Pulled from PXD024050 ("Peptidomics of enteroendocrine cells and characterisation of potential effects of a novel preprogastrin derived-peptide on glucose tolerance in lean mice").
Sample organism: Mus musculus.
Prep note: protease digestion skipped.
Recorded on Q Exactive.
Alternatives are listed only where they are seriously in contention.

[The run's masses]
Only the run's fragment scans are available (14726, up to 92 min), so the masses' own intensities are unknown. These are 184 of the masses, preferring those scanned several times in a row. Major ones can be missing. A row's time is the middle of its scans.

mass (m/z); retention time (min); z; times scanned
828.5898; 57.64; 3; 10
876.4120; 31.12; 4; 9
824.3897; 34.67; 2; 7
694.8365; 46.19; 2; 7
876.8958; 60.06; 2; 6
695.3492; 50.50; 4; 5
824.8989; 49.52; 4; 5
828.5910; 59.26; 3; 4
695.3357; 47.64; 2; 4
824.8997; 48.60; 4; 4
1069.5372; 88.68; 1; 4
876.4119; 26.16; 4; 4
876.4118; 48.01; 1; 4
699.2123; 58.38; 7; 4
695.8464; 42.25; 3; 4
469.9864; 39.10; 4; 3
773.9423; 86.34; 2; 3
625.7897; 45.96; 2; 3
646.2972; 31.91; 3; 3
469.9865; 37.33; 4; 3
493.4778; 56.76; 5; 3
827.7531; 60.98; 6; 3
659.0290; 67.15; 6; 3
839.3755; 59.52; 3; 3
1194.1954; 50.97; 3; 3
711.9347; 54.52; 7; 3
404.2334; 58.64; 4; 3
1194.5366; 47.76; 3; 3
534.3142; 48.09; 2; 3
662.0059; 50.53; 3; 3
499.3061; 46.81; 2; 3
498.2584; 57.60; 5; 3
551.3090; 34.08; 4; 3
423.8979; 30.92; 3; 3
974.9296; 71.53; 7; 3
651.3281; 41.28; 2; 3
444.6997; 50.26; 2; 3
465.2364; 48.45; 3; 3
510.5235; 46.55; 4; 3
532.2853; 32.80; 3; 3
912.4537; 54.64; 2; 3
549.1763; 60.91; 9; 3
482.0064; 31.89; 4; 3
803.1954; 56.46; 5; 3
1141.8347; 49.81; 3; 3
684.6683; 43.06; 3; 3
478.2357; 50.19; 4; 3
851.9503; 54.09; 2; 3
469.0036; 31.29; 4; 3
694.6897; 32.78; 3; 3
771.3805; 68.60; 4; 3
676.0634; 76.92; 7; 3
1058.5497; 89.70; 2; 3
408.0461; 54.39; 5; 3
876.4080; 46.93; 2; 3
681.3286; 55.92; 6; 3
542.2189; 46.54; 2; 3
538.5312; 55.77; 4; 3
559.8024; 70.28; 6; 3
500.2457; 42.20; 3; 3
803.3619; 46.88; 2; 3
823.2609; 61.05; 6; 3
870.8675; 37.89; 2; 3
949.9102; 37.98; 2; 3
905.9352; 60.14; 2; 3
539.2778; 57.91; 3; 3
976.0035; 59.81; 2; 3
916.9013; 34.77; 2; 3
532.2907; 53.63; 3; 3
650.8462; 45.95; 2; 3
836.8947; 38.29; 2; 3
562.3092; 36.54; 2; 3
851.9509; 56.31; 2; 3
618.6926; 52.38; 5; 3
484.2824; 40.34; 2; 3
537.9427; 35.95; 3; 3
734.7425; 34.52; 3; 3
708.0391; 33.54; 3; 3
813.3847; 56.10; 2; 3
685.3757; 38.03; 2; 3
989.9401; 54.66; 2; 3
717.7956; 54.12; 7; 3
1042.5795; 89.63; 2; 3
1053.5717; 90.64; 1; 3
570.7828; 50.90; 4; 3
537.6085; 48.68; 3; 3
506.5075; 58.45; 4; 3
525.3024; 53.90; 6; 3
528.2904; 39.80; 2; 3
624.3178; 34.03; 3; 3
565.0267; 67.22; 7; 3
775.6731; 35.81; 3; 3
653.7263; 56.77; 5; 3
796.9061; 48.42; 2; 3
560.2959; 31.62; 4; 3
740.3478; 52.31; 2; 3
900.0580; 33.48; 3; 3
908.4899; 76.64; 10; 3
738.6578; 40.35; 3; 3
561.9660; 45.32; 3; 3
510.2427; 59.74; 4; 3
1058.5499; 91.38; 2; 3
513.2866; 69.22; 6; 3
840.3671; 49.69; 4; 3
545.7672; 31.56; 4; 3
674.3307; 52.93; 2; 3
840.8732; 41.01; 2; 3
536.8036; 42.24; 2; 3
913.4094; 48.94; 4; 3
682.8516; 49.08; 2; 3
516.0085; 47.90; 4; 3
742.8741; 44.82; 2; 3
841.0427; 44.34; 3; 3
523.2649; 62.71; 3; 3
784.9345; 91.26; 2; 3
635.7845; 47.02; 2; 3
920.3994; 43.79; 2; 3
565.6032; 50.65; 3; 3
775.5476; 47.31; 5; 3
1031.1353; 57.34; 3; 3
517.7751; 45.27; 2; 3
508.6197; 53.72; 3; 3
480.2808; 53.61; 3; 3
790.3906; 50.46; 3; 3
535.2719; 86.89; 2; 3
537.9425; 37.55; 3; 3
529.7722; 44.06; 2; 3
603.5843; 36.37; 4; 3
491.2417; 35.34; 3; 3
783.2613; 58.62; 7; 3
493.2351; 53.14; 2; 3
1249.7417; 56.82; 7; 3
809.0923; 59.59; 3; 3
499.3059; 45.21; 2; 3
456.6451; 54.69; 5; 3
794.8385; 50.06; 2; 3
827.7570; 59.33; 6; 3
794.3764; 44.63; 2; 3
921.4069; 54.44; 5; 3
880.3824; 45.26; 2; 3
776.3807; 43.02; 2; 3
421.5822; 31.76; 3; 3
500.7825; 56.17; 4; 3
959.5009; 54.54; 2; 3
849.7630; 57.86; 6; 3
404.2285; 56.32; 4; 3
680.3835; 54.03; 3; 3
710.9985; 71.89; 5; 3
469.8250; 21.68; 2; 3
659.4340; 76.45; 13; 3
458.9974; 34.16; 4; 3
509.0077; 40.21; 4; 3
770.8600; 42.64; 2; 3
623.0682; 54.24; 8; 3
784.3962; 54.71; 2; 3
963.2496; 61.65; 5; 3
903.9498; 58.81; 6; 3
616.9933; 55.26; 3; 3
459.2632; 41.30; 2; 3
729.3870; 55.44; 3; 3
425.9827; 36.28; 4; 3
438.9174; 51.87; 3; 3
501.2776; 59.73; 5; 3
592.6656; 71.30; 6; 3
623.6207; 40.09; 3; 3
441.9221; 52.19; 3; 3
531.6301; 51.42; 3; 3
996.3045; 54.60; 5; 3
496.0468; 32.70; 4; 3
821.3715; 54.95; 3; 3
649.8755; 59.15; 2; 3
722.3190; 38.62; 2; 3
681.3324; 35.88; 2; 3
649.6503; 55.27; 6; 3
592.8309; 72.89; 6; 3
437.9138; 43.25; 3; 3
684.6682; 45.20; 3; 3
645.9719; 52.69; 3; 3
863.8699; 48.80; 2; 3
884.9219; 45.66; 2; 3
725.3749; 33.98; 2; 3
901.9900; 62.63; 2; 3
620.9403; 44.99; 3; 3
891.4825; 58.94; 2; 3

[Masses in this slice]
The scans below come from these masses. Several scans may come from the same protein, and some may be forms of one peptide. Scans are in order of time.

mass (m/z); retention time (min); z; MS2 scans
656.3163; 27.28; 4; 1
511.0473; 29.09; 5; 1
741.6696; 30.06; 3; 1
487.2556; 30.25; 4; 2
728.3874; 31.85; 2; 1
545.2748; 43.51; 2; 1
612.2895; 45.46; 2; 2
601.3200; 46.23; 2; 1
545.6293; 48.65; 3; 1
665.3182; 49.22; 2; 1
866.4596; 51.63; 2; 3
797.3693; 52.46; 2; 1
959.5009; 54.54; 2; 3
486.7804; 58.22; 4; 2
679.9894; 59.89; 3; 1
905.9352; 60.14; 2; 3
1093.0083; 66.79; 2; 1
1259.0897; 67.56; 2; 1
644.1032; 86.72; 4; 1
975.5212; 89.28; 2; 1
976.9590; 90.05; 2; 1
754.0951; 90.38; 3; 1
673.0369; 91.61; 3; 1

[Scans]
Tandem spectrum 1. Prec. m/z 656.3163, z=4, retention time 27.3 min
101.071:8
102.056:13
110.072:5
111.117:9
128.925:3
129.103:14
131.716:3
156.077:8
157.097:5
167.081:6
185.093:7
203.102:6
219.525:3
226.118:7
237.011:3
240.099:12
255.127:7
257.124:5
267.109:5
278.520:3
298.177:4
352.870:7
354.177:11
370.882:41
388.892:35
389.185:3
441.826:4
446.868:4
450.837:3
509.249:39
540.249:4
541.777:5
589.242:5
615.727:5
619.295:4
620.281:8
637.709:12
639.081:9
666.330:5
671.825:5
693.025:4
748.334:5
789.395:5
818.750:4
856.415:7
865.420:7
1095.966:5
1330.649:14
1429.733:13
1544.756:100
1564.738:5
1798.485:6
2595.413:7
Assignments: 101.07 [imm. Q], 102.06 [imm. E], 110.07 [imm. H], 156.08 [y1+], 185.09 [b2-H2O+], 203.10 [b2+], 226.12 [QP internal], 255.13 [y4++], 257.12 [QQ internal], 267.11 [y2-NH3+], 298.18 [b3-H2O+], 354.18 [QQP internal], 509.25 [y4+], 541.78 [b11-H2O++], 620.28 [y5-NH3+], 748.33 [y6-NH3+], 856.42 [b17-NH3++], 1330.65 [b13+], 1429.73 [b14+], 1544.76 [b15+]
Interpretation: TTIAKREGAGDTEVDPSEQQPQQH (probable)
Source protein: Death-inducer obliterator 1 (Dido1, Q8C9B9)

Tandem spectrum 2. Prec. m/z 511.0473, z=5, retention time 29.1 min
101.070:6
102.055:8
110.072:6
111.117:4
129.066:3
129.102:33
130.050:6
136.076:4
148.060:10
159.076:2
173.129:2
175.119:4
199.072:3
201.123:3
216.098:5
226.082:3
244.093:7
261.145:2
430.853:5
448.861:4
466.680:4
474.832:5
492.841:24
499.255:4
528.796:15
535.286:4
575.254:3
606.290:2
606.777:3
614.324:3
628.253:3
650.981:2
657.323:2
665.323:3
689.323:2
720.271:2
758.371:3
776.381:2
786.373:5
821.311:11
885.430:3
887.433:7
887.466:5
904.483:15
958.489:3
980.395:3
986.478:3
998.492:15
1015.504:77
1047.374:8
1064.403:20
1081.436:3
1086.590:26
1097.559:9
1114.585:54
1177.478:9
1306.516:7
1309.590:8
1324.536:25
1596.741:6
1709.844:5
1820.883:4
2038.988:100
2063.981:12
Assignments: 101.07 [imm. Q], 102.06 [imm. E], 110.07 [imm. H], 130.05 [y1-H2O+], 148.06 [y1+], 261.15 [y2+], 499.26 [b9-H2O++], 628.25 [y5+], 885.43 [b16-NH3++], 887.47 [b8+], 980.40 [y8+], 998.49 [b9-NH3+], 1015.50 [b9+], 1081.44 [y9+], 1086.59 [a10+], 1097.56 [b10-NH3+], 1114.59 [b10+], 1306.52 [y11-H2O+], 1324.54 [y11+]
Interpretation: KTVETRDGQVINETSQHHDDLE (probable)
Source protein: Vimentin (Vim, P20152)

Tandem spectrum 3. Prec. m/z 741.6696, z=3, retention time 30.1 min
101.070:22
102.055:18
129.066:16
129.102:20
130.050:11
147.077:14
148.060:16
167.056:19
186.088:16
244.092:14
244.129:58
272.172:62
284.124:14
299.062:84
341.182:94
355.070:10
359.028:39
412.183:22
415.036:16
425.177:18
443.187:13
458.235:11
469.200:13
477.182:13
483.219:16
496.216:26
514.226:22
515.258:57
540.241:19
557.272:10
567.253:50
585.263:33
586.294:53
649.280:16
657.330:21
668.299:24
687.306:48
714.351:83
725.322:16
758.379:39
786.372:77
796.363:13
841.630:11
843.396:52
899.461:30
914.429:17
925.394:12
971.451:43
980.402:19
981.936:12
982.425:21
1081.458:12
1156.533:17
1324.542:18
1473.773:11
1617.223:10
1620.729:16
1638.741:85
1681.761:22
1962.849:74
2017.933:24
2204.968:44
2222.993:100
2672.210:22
Relative to scan 2, the neutral mass is about 328.21 Da lighter. Shared peaks include that scan's y1+, y8+, y9+ and y11+. Shifted by that mass: scan 2's b9+ to 687.31 (b6+ here), b10+ to 786.37 (b7+ here).
Assignments: 101.07 [imm. Q], 102.06 [a1+], 130.05 [y1-H2O+], 148.06 [y1+], 687.31 [b6+], 758.38 [a7+], 786.37 [b7+], 899.46 [b8+], 980.40 [y8+], 981.94 [b17++], 1081.46 [y9+], 1324.54 [y11+], 1962.85 [b17+], 2222.99 [p+]
Interpretation: ETRDGQVINETSQHHDDLE (probable)
Source protein: Vimentin (Vim, P20152)

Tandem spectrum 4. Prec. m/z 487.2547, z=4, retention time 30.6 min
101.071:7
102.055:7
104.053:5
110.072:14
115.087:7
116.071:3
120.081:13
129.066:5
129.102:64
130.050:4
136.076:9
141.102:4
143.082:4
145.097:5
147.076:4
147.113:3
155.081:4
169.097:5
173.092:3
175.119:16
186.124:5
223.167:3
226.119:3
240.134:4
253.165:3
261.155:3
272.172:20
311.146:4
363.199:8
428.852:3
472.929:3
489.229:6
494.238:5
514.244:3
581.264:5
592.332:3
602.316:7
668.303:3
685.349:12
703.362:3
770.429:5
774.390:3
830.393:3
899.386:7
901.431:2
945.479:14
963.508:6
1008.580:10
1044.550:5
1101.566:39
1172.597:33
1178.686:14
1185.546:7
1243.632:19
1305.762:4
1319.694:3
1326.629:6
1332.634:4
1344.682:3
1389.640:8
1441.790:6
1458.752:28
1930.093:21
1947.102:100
Assignments: 102.06 [imm. E], 175.12 [y1+], 272.17 [y2+], 489.23 [b5+], 602.32 [b6+], 685.35 [b7-H2O+], 703.36 [b7+], 774.39 [b8+], 945.48 [y8+], 1044.55 [y9+], 1101.57 [y10+], 1172.60 [y11+], 1243.63 [y12+], 1344.68 [y13+]
Interpretation: KSTGDITAAGVTEASREPR (confident)
Source protein: Tight junction protein 2 (Tjp2, Q9Z0U1)

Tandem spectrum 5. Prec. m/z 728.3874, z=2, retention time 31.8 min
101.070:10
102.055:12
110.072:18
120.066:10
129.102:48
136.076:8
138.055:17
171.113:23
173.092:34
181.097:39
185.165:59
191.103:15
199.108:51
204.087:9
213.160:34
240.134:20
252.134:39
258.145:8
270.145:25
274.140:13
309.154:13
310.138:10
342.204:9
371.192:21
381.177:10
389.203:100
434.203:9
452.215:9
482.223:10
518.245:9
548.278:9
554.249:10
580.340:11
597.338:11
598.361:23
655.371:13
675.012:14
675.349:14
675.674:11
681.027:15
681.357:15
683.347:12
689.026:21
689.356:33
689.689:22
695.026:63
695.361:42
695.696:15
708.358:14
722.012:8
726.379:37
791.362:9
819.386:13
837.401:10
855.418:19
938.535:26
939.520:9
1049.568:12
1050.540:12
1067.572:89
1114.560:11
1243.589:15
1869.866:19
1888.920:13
Assignments: 101.07 [imm. Q], 102.06 [y1-H2O+], 120.07 [y1+], 173.09 [y2-H2O+], 185.17 [a2+], 191.10 [y2+], 213.16 [b2+], 252.13 [PTA-H2O internal], 270.15 [PTA internal], 274.14 [y3-H2O+], 342.20 [b3+], 371.19 [y4-H2O+], 389.20 [y4+], 518.25 [y5+], 580.34 [b5-H2O+], 598.36 [b5+], 655.37 [b6+], 938.54 [b9+], 1049.57 [b10-H2O+], 1050.54 [b10-NH3+], 1067.57 [b10+], 1114.56 [y11+]
Interpretation: LVEKQGPSVEPTAT (confident)
Source protein: RIKEN cDNA 2900026A02 gene (2900026A02Rik, A0A1B0GR85)

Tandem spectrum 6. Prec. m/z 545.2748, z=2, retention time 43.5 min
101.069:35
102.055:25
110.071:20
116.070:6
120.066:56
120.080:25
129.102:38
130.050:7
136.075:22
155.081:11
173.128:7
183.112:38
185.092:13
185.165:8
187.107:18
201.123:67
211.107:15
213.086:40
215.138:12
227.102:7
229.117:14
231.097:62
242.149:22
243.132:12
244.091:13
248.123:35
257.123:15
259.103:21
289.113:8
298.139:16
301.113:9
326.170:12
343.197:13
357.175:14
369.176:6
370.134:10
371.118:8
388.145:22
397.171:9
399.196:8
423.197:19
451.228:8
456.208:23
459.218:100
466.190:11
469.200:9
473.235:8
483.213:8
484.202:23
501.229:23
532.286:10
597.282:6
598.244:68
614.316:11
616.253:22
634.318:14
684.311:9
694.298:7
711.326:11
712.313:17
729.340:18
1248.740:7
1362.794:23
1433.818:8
Assignments: 102.06 [a1+], 120.07 [y1+], 201.12 [a2+], 211.11 [b2-H2O+], 229.12 [b2+], 231.10 [y2-NH3+], 248.12 [y2+], 259.10 [SGN internal], 298.14 [b3-H2O+], 301.11 [GNE internal], 343.20 [y3-H2O+], 357.18 [NEL internal], 388.15 [SGNE internal], 469.20 [b5-H2O+], 598.24 [b6-H2O+], 616.25 [b6+], 711.33 [b7-H2O+], 712.31 [b7-NH3+], 729.34 [b7+]
Interpretation: EVSGNELIQT (confident)
Source protein: Fatty acid-binding protein, intestinal (Fabp2, P55050)

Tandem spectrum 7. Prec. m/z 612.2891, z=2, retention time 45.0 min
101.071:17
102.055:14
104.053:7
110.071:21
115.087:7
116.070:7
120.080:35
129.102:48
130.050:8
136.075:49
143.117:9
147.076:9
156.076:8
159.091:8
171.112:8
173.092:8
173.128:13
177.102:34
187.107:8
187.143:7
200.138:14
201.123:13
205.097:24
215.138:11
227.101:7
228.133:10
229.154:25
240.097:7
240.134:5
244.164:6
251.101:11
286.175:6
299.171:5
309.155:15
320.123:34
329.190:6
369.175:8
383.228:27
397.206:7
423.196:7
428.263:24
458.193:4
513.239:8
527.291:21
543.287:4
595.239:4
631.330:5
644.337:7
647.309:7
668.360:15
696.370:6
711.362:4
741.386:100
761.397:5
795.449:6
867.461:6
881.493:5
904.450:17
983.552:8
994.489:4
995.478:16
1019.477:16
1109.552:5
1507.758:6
Assignments: 120.08 [imm. F], 136.08 [imm. Y], 177.10 [a2+], 205.10 [b2+], 320.12 [b3+], 329.19 [y3+], 369.18 [DVGP internal], 428.26 [y4+], 543.29 [y5+], 644.34 [y6+], 741.39 [y7+], 904.45 [y8+], 1019.48 [y9+]
Interpretation: GFDYPTDVGPR (confident)
Source protein: Ribonucleoprotein PTB-binding 1 (Raver1, Q9CW46)

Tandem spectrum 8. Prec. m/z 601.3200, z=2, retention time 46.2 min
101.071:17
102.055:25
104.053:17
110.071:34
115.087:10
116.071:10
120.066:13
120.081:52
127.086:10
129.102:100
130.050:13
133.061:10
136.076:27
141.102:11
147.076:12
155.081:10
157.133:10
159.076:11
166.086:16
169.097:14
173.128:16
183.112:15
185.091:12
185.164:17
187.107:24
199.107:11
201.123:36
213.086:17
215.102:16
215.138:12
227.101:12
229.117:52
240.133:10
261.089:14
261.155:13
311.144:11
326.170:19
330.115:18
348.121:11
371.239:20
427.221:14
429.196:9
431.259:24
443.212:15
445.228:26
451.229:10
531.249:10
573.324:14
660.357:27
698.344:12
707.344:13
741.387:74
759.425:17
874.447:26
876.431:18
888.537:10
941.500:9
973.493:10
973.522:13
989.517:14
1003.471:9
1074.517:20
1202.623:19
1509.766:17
Assignments: 102.06 [y1-H2O+], 120.07 [y1+], 201.12 [a2+], 215.14 [y2-H2O+], 229.12 [b2+], 326.17 [PDL internal], 427.22 [y4-H2O+], 429.20 [DVDV internal], 443.21 [b4+], 445.23 [y4+], 573.32 [y5+], 660.36 [y6+], 759.43 [y7+], 874.45 [y8+], 973.52 [y9+]
Interpretation: IDVDVSKPDLT (confident)
Source protein: Vimentin (Vim, P20152)

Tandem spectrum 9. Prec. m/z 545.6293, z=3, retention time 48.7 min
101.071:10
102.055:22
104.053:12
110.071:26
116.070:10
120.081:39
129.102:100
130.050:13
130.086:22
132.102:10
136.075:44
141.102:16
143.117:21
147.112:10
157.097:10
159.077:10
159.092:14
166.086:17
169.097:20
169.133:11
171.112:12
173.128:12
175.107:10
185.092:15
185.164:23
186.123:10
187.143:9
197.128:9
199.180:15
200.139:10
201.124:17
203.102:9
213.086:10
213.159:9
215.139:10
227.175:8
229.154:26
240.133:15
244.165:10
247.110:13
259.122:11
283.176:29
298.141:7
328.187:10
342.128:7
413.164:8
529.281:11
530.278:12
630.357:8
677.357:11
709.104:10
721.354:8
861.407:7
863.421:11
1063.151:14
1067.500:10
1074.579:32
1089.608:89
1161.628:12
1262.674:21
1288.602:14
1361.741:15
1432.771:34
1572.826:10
Assignments: 102.06 [imm. E], 104.05 [imm. M], 129.10 [y1-H2O+], 130.09 [y1-NH3+], 147.11 [y1+], 175.11 [a2+], 185.09 [b2-H2O+], 203.10 [b2+], 529.28 [y9-NH3++], 1074.58 [y9+], 1161.63 [y10+], 1262.67 [y11+], 1361.74 [y12+], 1432.77 [y13+]
Interpretation: TTAVTSPMKEVTLEK (probable)
Source protein: Mitotic interactor and substrate of PLK1 (Misp, Q9D279)

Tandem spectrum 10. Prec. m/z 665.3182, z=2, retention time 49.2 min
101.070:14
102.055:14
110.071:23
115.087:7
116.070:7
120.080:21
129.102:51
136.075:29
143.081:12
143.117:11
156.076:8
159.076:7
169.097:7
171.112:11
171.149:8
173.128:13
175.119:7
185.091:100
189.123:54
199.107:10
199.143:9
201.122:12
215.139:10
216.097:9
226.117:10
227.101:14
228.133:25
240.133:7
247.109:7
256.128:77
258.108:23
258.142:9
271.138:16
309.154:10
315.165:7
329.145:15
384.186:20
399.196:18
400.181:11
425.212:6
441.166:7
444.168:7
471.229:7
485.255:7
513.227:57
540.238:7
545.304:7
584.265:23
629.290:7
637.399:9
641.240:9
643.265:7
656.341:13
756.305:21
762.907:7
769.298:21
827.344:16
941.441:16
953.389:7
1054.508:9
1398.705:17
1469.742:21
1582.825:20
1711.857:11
Assignments: 101.07 [imm. Q], 102.06 [imm. E], 171.11 [y2-H2O+], 185.09 [b2+], 189.12 [y2+], 216.10 [AGS internal], 228.13 [a3+], 240.13 [SAV-H2O internal], 256.13 [b3+], 258.14 [SAV internal], 271.14 [AAQ internal], 315.17 [GSAV internal], 329.15 [AQE internal], 384.19 [b4+], 400.18 [AAQE internal], 444.17 [QEAD internal], 513.23 [b5+], 584.27 [b6+], 756.31 [b8+], 827.34 [b9+], 953.39 [b11-H2O+]
Interpretation: [+42.0106]-AAAQEADGAGSAVVA (confident)
Source protein: Putative lipid scramblase CLPTM1 (Clptm1, Q8VBZ3)

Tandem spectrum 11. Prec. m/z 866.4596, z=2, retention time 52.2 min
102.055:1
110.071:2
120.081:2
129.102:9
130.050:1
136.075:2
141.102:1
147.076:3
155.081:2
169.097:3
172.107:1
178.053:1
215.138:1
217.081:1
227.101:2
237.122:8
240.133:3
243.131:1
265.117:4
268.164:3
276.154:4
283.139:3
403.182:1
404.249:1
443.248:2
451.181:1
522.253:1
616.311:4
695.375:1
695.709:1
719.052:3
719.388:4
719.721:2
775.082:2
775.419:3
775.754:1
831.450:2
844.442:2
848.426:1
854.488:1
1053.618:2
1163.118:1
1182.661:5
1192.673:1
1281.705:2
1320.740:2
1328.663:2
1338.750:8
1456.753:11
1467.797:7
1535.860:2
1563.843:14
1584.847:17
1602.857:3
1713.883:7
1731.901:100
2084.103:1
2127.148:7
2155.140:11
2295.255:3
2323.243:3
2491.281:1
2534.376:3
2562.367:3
Assignments: 102.06 [imm. E], 120.08 [imm. F], 130.05 [y1-H2O+], 136.08 [imm. Y], 237.12 [a2+], 265.12 [b2+], 276.15 [y2+], 404.25 [y3+], 451.18 [b4+], 854.49 [y6+], 1053.62 [y8+], 1182.66 [y9+], 1320.74 [y11-H2O+], 1328.66 [b11+], 1338.75 [y11+], 1456.75 [b12+], 1467.80 [y12+], 1584.85 [b13+], 1731.90 [p+]
Interpretation: TYEGVEAKRFFKKE (confident)
Source protein: Fatty acid-binding protein, intestinal (Fabp2, P55050)

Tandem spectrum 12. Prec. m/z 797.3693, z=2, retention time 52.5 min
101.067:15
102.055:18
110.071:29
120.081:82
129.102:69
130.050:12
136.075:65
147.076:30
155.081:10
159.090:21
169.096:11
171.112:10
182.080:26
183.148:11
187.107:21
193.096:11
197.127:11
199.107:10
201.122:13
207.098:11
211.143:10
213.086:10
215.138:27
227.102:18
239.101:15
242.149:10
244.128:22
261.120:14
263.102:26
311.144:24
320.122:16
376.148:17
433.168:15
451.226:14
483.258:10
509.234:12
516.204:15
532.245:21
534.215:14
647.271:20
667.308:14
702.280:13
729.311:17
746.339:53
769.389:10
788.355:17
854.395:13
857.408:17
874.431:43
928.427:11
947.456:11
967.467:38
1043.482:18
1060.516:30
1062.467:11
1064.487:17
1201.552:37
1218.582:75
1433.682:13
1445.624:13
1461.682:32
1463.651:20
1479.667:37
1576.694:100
Assignments: 102.06 [imm. E], 120.08 [imm. F], 159.09 [imm. W], 261.12 [b2+], 263.10 [FD internal], 320.12 [FDG internal], 376.15 [b3+], 433.17 [b4+], 516.20 [b5-H2O+], 532.25 [y4+], 534.22 [b5+], 647.27 [y5+], 667.31 [y11++], 702.28 [b6-H2O+], 729.31 [y6-NH3+], 746.34 [y6+], 788.36 [p-H2O++], 857.41 [y7-NH3+], 874.43 [y7+], 947.46 [b8+], 1043.48 [y8-NH3+], 1060.52 [y8+], 1201.55 [b10-NH3+], 1218.58 [b10+], 1461.68 [b12+], 1463.65 [y12-NH3+]
Interpretation: [+42.0106]-AFDGTWKVDRNEN (confident)
Source protein: Fatty acid-binding protein, intestinal (Fabp2, P55050)

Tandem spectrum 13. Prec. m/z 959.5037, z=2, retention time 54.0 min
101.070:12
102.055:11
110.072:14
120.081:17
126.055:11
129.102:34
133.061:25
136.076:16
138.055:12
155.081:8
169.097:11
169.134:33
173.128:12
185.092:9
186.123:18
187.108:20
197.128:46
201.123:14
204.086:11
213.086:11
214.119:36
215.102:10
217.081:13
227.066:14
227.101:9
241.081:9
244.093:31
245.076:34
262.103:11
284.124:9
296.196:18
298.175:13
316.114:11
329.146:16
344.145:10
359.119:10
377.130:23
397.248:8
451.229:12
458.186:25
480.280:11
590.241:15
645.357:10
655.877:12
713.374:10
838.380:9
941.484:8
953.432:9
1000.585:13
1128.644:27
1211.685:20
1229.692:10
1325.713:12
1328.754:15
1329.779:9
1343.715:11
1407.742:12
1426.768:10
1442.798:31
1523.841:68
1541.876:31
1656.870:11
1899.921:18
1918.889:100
Assignments: 101.07 [imm. Q], 102.06 [imm. E], 120.08 [imm. F], 133.06 [y1+], 169.13 [a2+], 173.13 [VT-CO internal], 186.12 [VN-CO internal], 187.11 [VD-CO internal], 197.13 [b2+], 201.12 [VT internal], 214.12 [VN internal], 215.10 [VD internal], 244.09 [y2-H2O+], 245.08 [y2-NH3+], 262.10 [y2+], 296.20 [b3+], 298.18 [PVT internal], 329.15 [NVD internal], 344.15 [VDE internal], 359.12 [y3-H2O+], 377.13 [y3+], 397.25 [b4+], 458.19 [y4-H2O+], 480.28 [b5-H2O+], 590.24 [y5+], 645.36 [b6+], 655.88 [b12-H2O++], 1000.59 [b9+], 1128.64 [b10+], 1211.69 [b11-H2O+], 1229.69 [b11+], 1328.75 [b12+], 1442.80 [b13+], 1541.88 [b14+]
Interpretation: VPVTTFKNLQTVNVDEN (confident)
Source protein: Large ribosomal subunit protein eL31 (Rpl31, P62900)

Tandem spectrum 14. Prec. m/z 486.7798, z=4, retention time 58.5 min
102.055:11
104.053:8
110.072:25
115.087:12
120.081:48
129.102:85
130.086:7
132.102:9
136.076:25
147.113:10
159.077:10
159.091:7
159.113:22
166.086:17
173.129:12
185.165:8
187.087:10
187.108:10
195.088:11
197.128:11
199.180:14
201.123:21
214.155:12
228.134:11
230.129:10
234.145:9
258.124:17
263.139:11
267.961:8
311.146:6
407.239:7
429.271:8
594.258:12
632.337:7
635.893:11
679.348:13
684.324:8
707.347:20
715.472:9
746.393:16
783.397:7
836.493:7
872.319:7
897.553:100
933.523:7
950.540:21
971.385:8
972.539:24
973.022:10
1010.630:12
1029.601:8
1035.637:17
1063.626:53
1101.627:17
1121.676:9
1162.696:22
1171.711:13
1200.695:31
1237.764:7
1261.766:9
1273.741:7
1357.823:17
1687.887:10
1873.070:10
Assignments: 102.06 [imm. E], 110.07 [imm. H], 115.09 [a2+], 129.10 [y1-H2O+], 130.09 [y1-NH3+], 147.11 [y1+], 234.15 [y2+], 594.26 [b6+], 679.35 [a7+], 707.35 [b7+], 897.55 [y8+], 1010.63 [y9+], 1121.68 [y10-NH3+], 1237.76 [y11+], 1873.07 [y17+]
Interpretation: AAGHQELVQIPSRPLLSK (probable)
Source protein: Mitotic interactor and substrate of PLK1 (Misp, Q9D279)

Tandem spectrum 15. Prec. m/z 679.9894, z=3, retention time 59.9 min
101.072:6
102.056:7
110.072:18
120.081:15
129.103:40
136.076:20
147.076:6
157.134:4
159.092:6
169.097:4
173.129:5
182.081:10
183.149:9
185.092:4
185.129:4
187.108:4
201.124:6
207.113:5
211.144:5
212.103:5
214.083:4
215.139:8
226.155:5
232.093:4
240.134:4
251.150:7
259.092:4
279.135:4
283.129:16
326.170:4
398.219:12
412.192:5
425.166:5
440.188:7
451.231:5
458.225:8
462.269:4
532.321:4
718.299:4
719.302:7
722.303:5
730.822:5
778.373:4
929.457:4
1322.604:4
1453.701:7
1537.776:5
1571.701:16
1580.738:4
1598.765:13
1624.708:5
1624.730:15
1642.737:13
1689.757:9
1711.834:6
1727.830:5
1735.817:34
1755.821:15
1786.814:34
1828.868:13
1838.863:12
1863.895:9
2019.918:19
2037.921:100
Assignments: 102.06 [imm. E], 110.07 [imm. H], 136.08 [imm. Y], 147.08 [a2+], 159.09 [imm. W], 182.08 [y1+], 214.08 [b3-H2O+], 232.09 [b3+], 283.13 [y2+], 412.19 [a5+], 440.19 [b5+], 722.30 [b14++], 1571.70 [b15+], 1580.74 [y14-H2O+], 1598.77 [y14+], 1624.73 [b16-H2O+], 1642.74 [b16+], 1727.83 [a17+], 1735.82 [y15+], 1755.82 [b17+], 1838.86 [b18-H2O+], 1863.90 [y17+]
Interpretation: SSGAHGEEGSARMWKALTY (confident)
Source protein: Cytochrome c oxidase subunit 6A1, mitochondrial (Cox6a1, P43024)

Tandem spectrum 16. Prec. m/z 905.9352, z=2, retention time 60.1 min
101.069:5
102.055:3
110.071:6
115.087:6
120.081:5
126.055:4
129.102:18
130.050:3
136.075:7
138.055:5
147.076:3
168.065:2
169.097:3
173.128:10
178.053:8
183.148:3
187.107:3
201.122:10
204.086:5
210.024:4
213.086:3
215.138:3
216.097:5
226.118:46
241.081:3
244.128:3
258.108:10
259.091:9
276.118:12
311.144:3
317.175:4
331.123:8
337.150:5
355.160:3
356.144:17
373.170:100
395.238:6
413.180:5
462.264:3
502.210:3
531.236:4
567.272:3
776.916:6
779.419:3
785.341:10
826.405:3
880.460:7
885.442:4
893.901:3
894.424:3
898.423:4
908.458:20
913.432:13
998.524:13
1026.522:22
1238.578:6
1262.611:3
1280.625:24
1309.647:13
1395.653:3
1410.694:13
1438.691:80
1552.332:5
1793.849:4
Assignments: 101.07 [imm. Q], 102.06 [imm. E], 130.05 [y1-NH3+], 147.08 [y1+], 258.11 [y2-H2O+], 259.09 [y2-NH3+], 276.12 [y2+], 355.16 [y3-H2O+], 356.14 [y3-NH3+], 373.17 [y3+], 413.18 [b5+], 502.21 [y4+], 1309.65 [b12+], 1438.69 [b13+]
Interpretation: GNGPSWKRLESPEPEQ (likely)

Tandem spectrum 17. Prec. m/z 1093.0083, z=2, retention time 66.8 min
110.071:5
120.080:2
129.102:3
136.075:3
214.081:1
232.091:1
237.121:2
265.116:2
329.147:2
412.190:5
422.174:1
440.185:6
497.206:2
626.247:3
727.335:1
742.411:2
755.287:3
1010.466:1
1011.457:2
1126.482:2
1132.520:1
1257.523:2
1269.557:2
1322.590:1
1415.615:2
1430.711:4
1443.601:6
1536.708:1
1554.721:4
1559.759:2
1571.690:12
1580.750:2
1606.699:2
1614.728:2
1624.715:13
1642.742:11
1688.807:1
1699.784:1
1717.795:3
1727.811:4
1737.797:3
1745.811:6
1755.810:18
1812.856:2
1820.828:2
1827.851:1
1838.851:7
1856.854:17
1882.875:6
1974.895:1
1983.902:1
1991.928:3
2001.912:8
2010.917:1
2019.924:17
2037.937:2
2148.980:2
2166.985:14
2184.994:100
Relative to scan 15, this peptide measures about 147.06 Da heavier. The peaks in common include that scan's b3+, b5+, b15+, b16+ and b17+. Moved by the same mass: scan 15's y14+ to 1745.81 (y15+ here), y15+ to 1882.88 (y16+ here), y17+ to 2010.92 (y18+ here).
Assignments: 110.07 [imm. H], 120.08 [imm. F], 136.08 [imm. Y], 214.08 [b3-H2O+], 232.09 [b3+], 237.12 [TY-CO internal], 265.12 [TY internal], 329.15 [y2+], 412.19 [y3-H2O+], 422.17 [b5-H2O+], 440.19 [b5+], 497.21 [b6+], 626.25 [b7+], 742.41 [y6+], 755.29 [b8+], 1010.47 [b19++], 1126.48 [b12+], 1257.52 [b13+], 1430.71 [y12+], 1443.60 [b14+], 1559.76 [y13+], 1571.69 [b15+], 1614.73 [a16+], 1624.72 [b16-H2O+], 1642.74 [b16+], 1688.81 [y14+], 1727.81 [y15-H2O+], 1737.80 [b17-H2O+], 1745.81 [y15+], 1755.81 [b17+], 1838.85 [b18-H2O+], 1856.85 [b18+], 1882.88 [y16+], 1991.93 [a19+], 2001.91 [b19-H2O+], 2010.92 [y18+], 2019.92 [b19+], 2184.99 [p+]
Interpretation: SSGAHGEEGSARMWKALTYF (confident)
Source protein: Cytochrome c oxidase subunit 6A1, mitochondrial (Cox6a1, P43024)

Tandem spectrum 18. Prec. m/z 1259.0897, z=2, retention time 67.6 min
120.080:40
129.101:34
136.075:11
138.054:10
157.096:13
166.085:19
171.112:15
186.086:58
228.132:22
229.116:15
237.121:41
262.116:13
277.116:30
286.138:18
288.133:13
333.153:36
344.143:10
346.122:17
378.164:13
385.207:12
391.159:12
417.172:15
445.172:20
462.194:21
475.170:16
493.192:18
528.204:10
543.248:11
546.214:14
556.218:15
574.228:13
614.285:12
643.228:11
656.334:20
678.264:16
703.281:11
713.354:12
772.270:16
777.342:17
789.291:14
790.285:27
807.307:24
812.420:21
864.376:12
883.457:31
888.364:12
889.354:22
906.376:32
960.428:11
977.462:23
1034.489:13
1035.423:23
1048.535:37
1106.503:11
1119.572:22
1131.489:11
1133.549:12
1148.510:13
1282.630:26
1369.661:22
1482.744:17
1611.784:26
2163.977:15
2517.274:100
Assignments: 120.08 [imm. F], 129.10 [GV-CO internal], 136.08 [imm. Y], 157.10 [GV internal], 166.09 [y1+], 171.11 [LG internal], 186.09 [b2+], 228.13 [GVA internal], 229.12 [EV internal], 237.12 [y2+], 262.12 [NF internal], 277.12 [FE internal], 286.14 [DLG internal], 333.15 [b3+], 344.14 [DEV internal], 346.12 [ETD internal], 378.16 [FET internal], 385.21 [DLGV internal], 391.16 [NFE internal], 445.17 [b4-NH3+], 462.19 [b4+], 493.19 [FETD internal], 546.21 [b5-NH3+], 678.26 [b6+], 789.29 [b7-H2O+], 790.29 [b7-NH3+], 807.31 [b7+], 888.36 [b8-H2O+], 889.35 [b8-NH3+], 906.38 [b8+], 1035.42 [b9+], 1048.54 [y10+], 1119.57 [y11+], 1148.51 [b10+], 1282.63 [y12+], 1369.66 [y13+], 1482.74 [y14+], 1611.78 [y15+], 2163.98 [b20-H2O+]
Interpretation: ANFETDEVELSYAKNGQDLGVAF (confident)
Source protein: Heterogeneous nuclear ribonucleoprotein U (Hnrnpu, Q8VEK3)

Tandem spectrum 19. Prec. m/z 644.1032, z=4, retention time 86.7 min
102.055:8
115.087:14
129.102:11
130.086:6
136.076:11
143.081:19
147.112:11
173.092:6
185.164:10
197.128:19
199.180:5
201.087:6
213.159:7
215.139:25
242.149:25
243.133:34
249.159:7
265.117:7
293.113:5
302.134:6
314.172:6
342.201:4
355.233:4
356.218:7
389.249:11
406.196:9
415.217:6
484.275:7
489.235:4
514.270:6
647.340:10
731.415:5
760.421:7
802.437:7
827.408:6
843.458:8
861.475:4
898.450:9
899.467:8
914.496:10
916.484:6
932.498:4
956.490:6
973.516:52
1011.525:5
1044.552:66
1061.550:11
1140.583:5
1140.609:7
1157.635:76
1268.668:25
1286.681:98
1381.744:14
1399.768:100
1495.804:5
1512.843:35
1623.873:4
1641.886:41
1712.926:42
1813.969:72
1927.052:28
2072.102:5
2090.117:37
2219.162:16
Assignments: 102.06 [imm. E], 115.09 [a2+], 129.10 [y1-H2O+], 130.09 [y1-NH3+], 136.08 [imm. Y], 143.08 [b2+], 147.11 [y1+], 173.09 [TA internal], 185.16 [VL-CO internal], 197.13 [LT-H2O internal], 201.09 [AE internal], 213.16 [VL internal], 215.14 [LT internal], 242.15 [b3+], 243.13 [LE internal], 265.12 [EY-CO internal], 293.11 [EY internal], 302.13 [TAE internal], 314.17 [AEI internal], 342.20 [VLE internal], 355.23 [b4+], 356.22 [EIL internal], 389.25 [y3+], 406.20 [LEY internal], 415.22 [LTAE internal], 484.28 [b5+], 514.27 [y10-NH3++], 647.34 [b6+], 731.42 [y6+], 760.42 [b7+], 843.46 [b8-H2O+], 861.48 [b8+], 899.47 [y8-NH3+], 914.50 [b9-H2O+], 932.50 [b9+], 956.49 [y9-NH3+], 973.52 [y9+], 1044.55 [y10+], 1061.55 [b10+], 1140.61 [y11-NH3+], 1157.64 [y11+], 1268.67 [y12-H2O+], 1286.68 [y12+], 1381.74 [y13-H2O+], 1399.77 [y13+], 1512.84 [y14+], 1623.87 [y15-H2O+], 1641.89 [y15+], 1712.93 [y16+], 1813.97 [y17+], 1927.05 [y18+], 2072.10 [y19-H2O+], 2090.12 [y19+], 2219.16 [y20+]
Interpretation: AAVLEYLTAEILELAGNAARDNKK (confident)
Source protein: Histone H2A type 1-B (H2ac4, C0HKE1) (or a close relative)

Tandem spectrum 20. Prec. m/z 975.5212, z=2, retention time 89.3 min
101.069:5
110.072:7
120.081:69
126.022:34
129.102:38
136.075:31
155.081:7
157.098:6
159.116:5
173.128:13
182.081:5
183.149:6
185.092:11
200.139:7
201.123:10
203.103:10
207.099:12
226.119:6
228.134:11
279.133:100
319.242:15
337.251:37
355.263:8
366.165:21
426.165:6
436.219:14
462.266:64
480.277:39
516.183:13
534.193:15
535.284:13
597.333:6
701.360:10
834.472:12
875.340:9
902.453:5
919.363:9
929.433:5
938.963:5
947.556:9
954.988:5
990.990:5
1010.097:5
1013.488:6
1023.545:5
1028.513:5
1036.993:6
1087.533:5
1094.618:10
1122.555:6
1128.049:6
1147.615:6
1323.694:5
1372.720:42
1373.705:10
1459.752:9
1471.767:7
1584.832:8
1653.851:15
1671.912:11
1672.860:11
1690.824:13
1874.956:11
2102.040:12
Assignments: 120.08 [imm. F], 136.08 [imm. Y], 155.08 [b2+], 182.08 [y1+], 226.12 [b3+], 279.13 [y2+], 366.17 [y3+], 426.17 [FYD internal], 834.47 [b8+], 947.56 [b9+], 1094.62 [b10+], 1372.72 [b12+], 1471.77 [b13+], 1671.91 [b15+]
Interpretation: GPAPRILELFYDVLSPY (confident)
Source protein: Glutathione S-transferase kappa 1 (Gstk1, Q9DCM2)

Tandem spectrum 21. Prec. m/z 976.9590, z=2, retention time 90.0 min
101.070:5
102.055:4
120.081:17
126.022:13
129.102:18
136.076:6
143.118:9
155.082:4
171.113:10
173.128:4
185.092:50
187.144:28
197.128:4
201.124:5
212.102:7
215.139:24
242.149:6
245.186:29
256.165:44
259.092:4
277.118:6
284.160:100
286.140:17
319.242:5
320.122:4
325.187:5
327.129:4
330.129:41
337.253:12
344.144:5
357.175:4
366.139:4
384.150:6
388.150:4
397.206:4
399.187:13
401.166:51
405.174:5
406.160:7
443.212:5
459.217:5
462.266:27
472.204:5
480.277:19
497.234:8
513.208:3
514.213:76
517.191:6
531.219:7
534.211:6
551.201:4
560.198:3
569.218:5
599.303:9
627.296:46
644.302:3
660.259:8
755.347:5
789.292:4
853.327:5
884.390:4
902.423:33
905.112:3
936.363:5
Assignments: 101.07 [imm. Q], 102.06 [imm. E], 120.08 [imm. F], 143.12 [AV-CO internal], 171.11 [AV internal], 185.09 [b2+], 187.14 [TL-CO internal], 197.13 [TL-H2O internal], 215.14 [TL internal], 242.15 [LQ internal], 245.19 [y2+], 256.17 [a3+], 259.09 [EE internal], 277.12 [FE internal], 284.16 [b3+], 286.14 [AVD internal], 320.12 [FGD internal], 330.13 [VDD internal], 344.14 [DDL internal], 357.18 [DLQ internal], 388.15 [FEE-H2O internal], 399.19 [b4+], 401.17 [AVDD internal], 405.17 [QFE internal], 406.16 [FEE internal], 443.21 [VDDL internal], 472.20 [DDLQ internal], 514.21 [b5+], 599.30 [a6+], 627.30 [b6+], 755.35 [b7+], 902.42 [b8+]
Interpretation: [+42.0106]-AAVDDLQFEEFGDGATLL (probable)
Source protein: Protein YIPF1 (Yipf1, Q91VU1)

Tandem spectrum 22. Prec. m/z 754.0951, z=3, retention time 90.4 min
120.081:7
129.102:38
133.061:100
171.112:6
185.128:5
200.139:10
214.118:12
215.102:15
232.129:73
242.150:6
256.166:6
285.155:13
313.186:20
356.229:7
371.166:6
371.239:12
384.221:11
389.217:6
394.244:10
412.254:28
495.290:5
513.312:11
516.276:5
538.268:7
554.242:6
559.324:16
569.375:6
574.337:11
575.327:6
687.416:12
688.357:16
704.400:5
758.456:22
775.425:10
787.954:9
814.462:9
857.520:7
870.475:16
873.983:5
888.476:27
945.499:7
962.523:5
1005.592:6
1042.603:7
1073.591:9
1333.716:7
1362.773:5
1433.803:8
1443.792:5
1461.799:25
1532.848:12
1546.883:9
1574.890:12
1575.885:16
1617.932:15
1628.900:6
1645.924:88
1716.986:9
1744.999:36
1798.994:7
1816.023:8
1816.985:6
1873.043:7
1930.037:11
Assignments: 120.08 [imm. F], 133.06 [y1+], 171.11 [IG internal], 185.13 [LA internal], 200.14 [AK internal], 214.12 [y2-H2O+], 215.10 [y2-NH3+], 232.13 [y2+], 242.15 [GLA internal], 256.17 [ALA internal], 285.16 [VAGG internal], 313.19 [b3+], 389.22 [FGLA internal], 394.24 [b4-H2O+], 412.25 [b4+], 516.28 [y6+], 559.32 [b5+], 688.36 [b6+], 787.95 [b15++], 814.46 [b16-H2O++], 870.48 [b8-H2O+], 888.48 [b8+], 945.50 [b9+], 1073.59 [b10+], 1433.80 [a14+], 1443.79 [b14-H2O+], 1461.80 [b14+], 1546.88 [a15+], 1574.89 [b15+], 1575.89 [b15+ 13C], 1617.93 [a16+], 1628.90 [b16-NH3+], 1645.92 [b16+], 1745.00 [b17+], 1798.99 [b18-NH3+], 1816.02 [b18+], 1873.04 [b19+]
Interpretation: [+42.0106]-AAKVFESIGKFGLALAVAGGVVN (confident)
Source protein: Prohibitin 1 (Phb1, P67778)

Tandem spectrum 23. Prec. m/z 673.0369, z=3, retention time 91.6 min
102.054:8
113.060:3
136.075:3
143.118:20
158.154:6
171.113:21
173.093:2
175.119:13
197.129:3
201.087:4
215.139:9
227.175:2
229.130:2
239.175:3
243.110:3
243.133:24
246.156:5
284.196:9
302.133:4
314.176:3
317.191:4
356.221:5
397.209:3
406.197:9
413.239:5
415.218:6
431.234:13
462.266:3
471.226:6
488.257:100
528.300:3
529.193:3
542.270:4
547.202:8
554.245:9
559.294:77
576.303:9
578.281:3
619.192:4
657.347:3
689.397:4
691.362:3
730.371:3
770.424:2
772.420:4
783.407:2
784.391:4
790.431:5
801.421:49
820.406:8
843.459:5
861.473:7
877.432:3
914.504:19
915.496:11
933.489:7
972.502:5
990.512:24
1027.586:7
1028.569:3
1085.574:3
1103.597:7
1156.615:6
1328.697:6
Assignments: 102.05 [imm. E], 136.08 [imm. Y], 143.12 [a2+], 171.11 [b2+], 173.09 [TA internal], 175.12 [y1+], 197.13 [LT-H2O internal], 201.09 [AE internal], 215.14 [LT internal], 227.18 [IL internal], 229.13 [y2-NH3+], 243.11 [AGN internal], 243.13 [LE internal], 246.16 [y2+], 284.20 [b3+], 302.13 [TAE internal], 317.19 [y3+], 406.20 [LEY internal], 413.24 [b4+], 415.22 [LTAE internal], 431.23 [y4+], 471.23 [y5-NH3+], 488.26 [y5+], 542.27 [y6-NH3+], 559.29 [y6+], 576.30 [b5+], 772.42 [b7-H2O+], 783.41 [y8-H2O+], 784.39 [y8-NH3+], 790.43 [b7+], 801.42 [y8+], 843.46 [b8-H2O+], 861.47 [b8+], 914.50 [y9+], 972.50 [b9-H2O+], 990.51 [b9+], 1027.59 [y10+], 1103.60 [b10+]
Interpretation: AVLEYLTAEILELAGNAAR (confident)
Source protein: Histone H2A type 1-B (H2ac4, C0HKE1) (or a close relative)

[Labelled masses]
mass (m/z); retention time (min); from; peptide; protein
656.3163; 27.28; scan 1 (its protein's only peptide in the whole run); TTIAKREGAGDTEVDPSEQQPQQH; Dido1 (rests on one peptide)
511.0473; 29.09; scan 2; KTVETRDGQVINETSQHHDDLE; Vim
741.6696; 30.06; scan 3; ETRDGQVINETSQHHDDLE; Vim
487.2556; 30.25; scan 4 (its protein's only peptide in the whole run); KSTGDITAAGVTEASREPR; Tjp2 (rests on one peptide)
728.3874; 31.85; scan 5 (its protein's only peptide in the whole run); LVEKQGPSVEPTAT; RIKEN cDNA 2900026A02 gene (A0A1B0GR85) (rests on one peptide)
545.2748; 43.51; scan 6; EVSGNELIQT; Fabp2
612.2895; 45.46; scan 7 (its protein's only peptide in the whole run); GFDYPTDVGPR; Raver1 (rests on one peptide)
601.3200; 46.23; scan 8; IDVDVSKPDLT; Vim
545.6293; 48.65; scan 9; TTAVTSPMKEVTLEK; Misp
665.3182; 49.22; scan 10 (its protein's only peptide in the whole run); [+42.0106]-AAAQEADGAGSAVVA; Clptm1 (rests on one peptide)
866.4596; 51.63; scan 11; TYEGVEAKRFFKKE; Fabp2
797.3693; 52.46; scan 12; [+42.0106]-AFDGTWKVDRNEN; Fabp2
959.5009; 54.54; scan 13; VPVTTFKNLQTVNVDEN; Rpl31
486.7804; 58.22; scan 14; AAGHQELVQIPSRPLLSK; Misp
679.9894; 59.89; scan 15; SSGAHGEEGSARMWKALTY; Cox6a1
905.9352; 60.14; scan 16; GNGPSWKRLESPEPEQ (uncertain); -
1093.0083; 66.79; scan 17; SSGAHGEEGSARMWKALTYF; Cox6a1
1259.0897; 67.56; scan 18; ANFETDEVELSYAKNGQDLGVAF; Hnrnpu
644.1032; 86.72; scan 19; AAVLEYLTAEILELAGNAARDNKK; H2ac4 (or a close relative)
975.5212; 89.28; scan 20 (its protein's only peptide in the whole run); GPAPRILELFYDVLSPY; Gstk1 (rests on one peptide)
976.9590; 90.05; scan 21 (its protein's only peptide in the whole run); [+42.0106]-AAVDDLQFEEFGDGATLL; Yipf1 (rests on one peptide)
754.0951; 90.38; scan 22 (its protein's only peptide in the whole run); [+42.0106]-AAKVFESIGKFGLALAVAGGVVN; Phb1 (rests on one peptide)
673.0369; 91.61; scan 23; AVLEYLTAEILELAGNAAR; H2ac4 (or a close relative)

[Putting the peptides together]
- Scans 2, 3 and 8: 3 peptides of Vimentin (Vim, P20152). These scans cover residues 256-266 and 445-466 of its 466 residues.
- Scans 6, 11 and 12: 3 peptides of Fatty acid-binding protein, intestinal (Fabp2, P55050). These scans cover residues 2-14, 108-117 and 119-132 of its 132 residues.
- Scans 9 and 14: 2 peptides of Mitotic interactor and substrate of PLK1 (Misp, Q9D279). These scans cover residues 215-229 and 285-302 of its 648 residues.
- Scans 15 and 17: 2 peptides of Cytochrome c oxidase subunit 6A1, mitochondrial (Cox6a1, P43024). These scans cover residues 27-46 of its 111 residues.
- Scans 19 and 23: 2 peptides of Histone H2A type 1-B (H2ac4, C0HKE1). These scans cover residues 53-76 of its 130 residues. Each could also come from a close relative.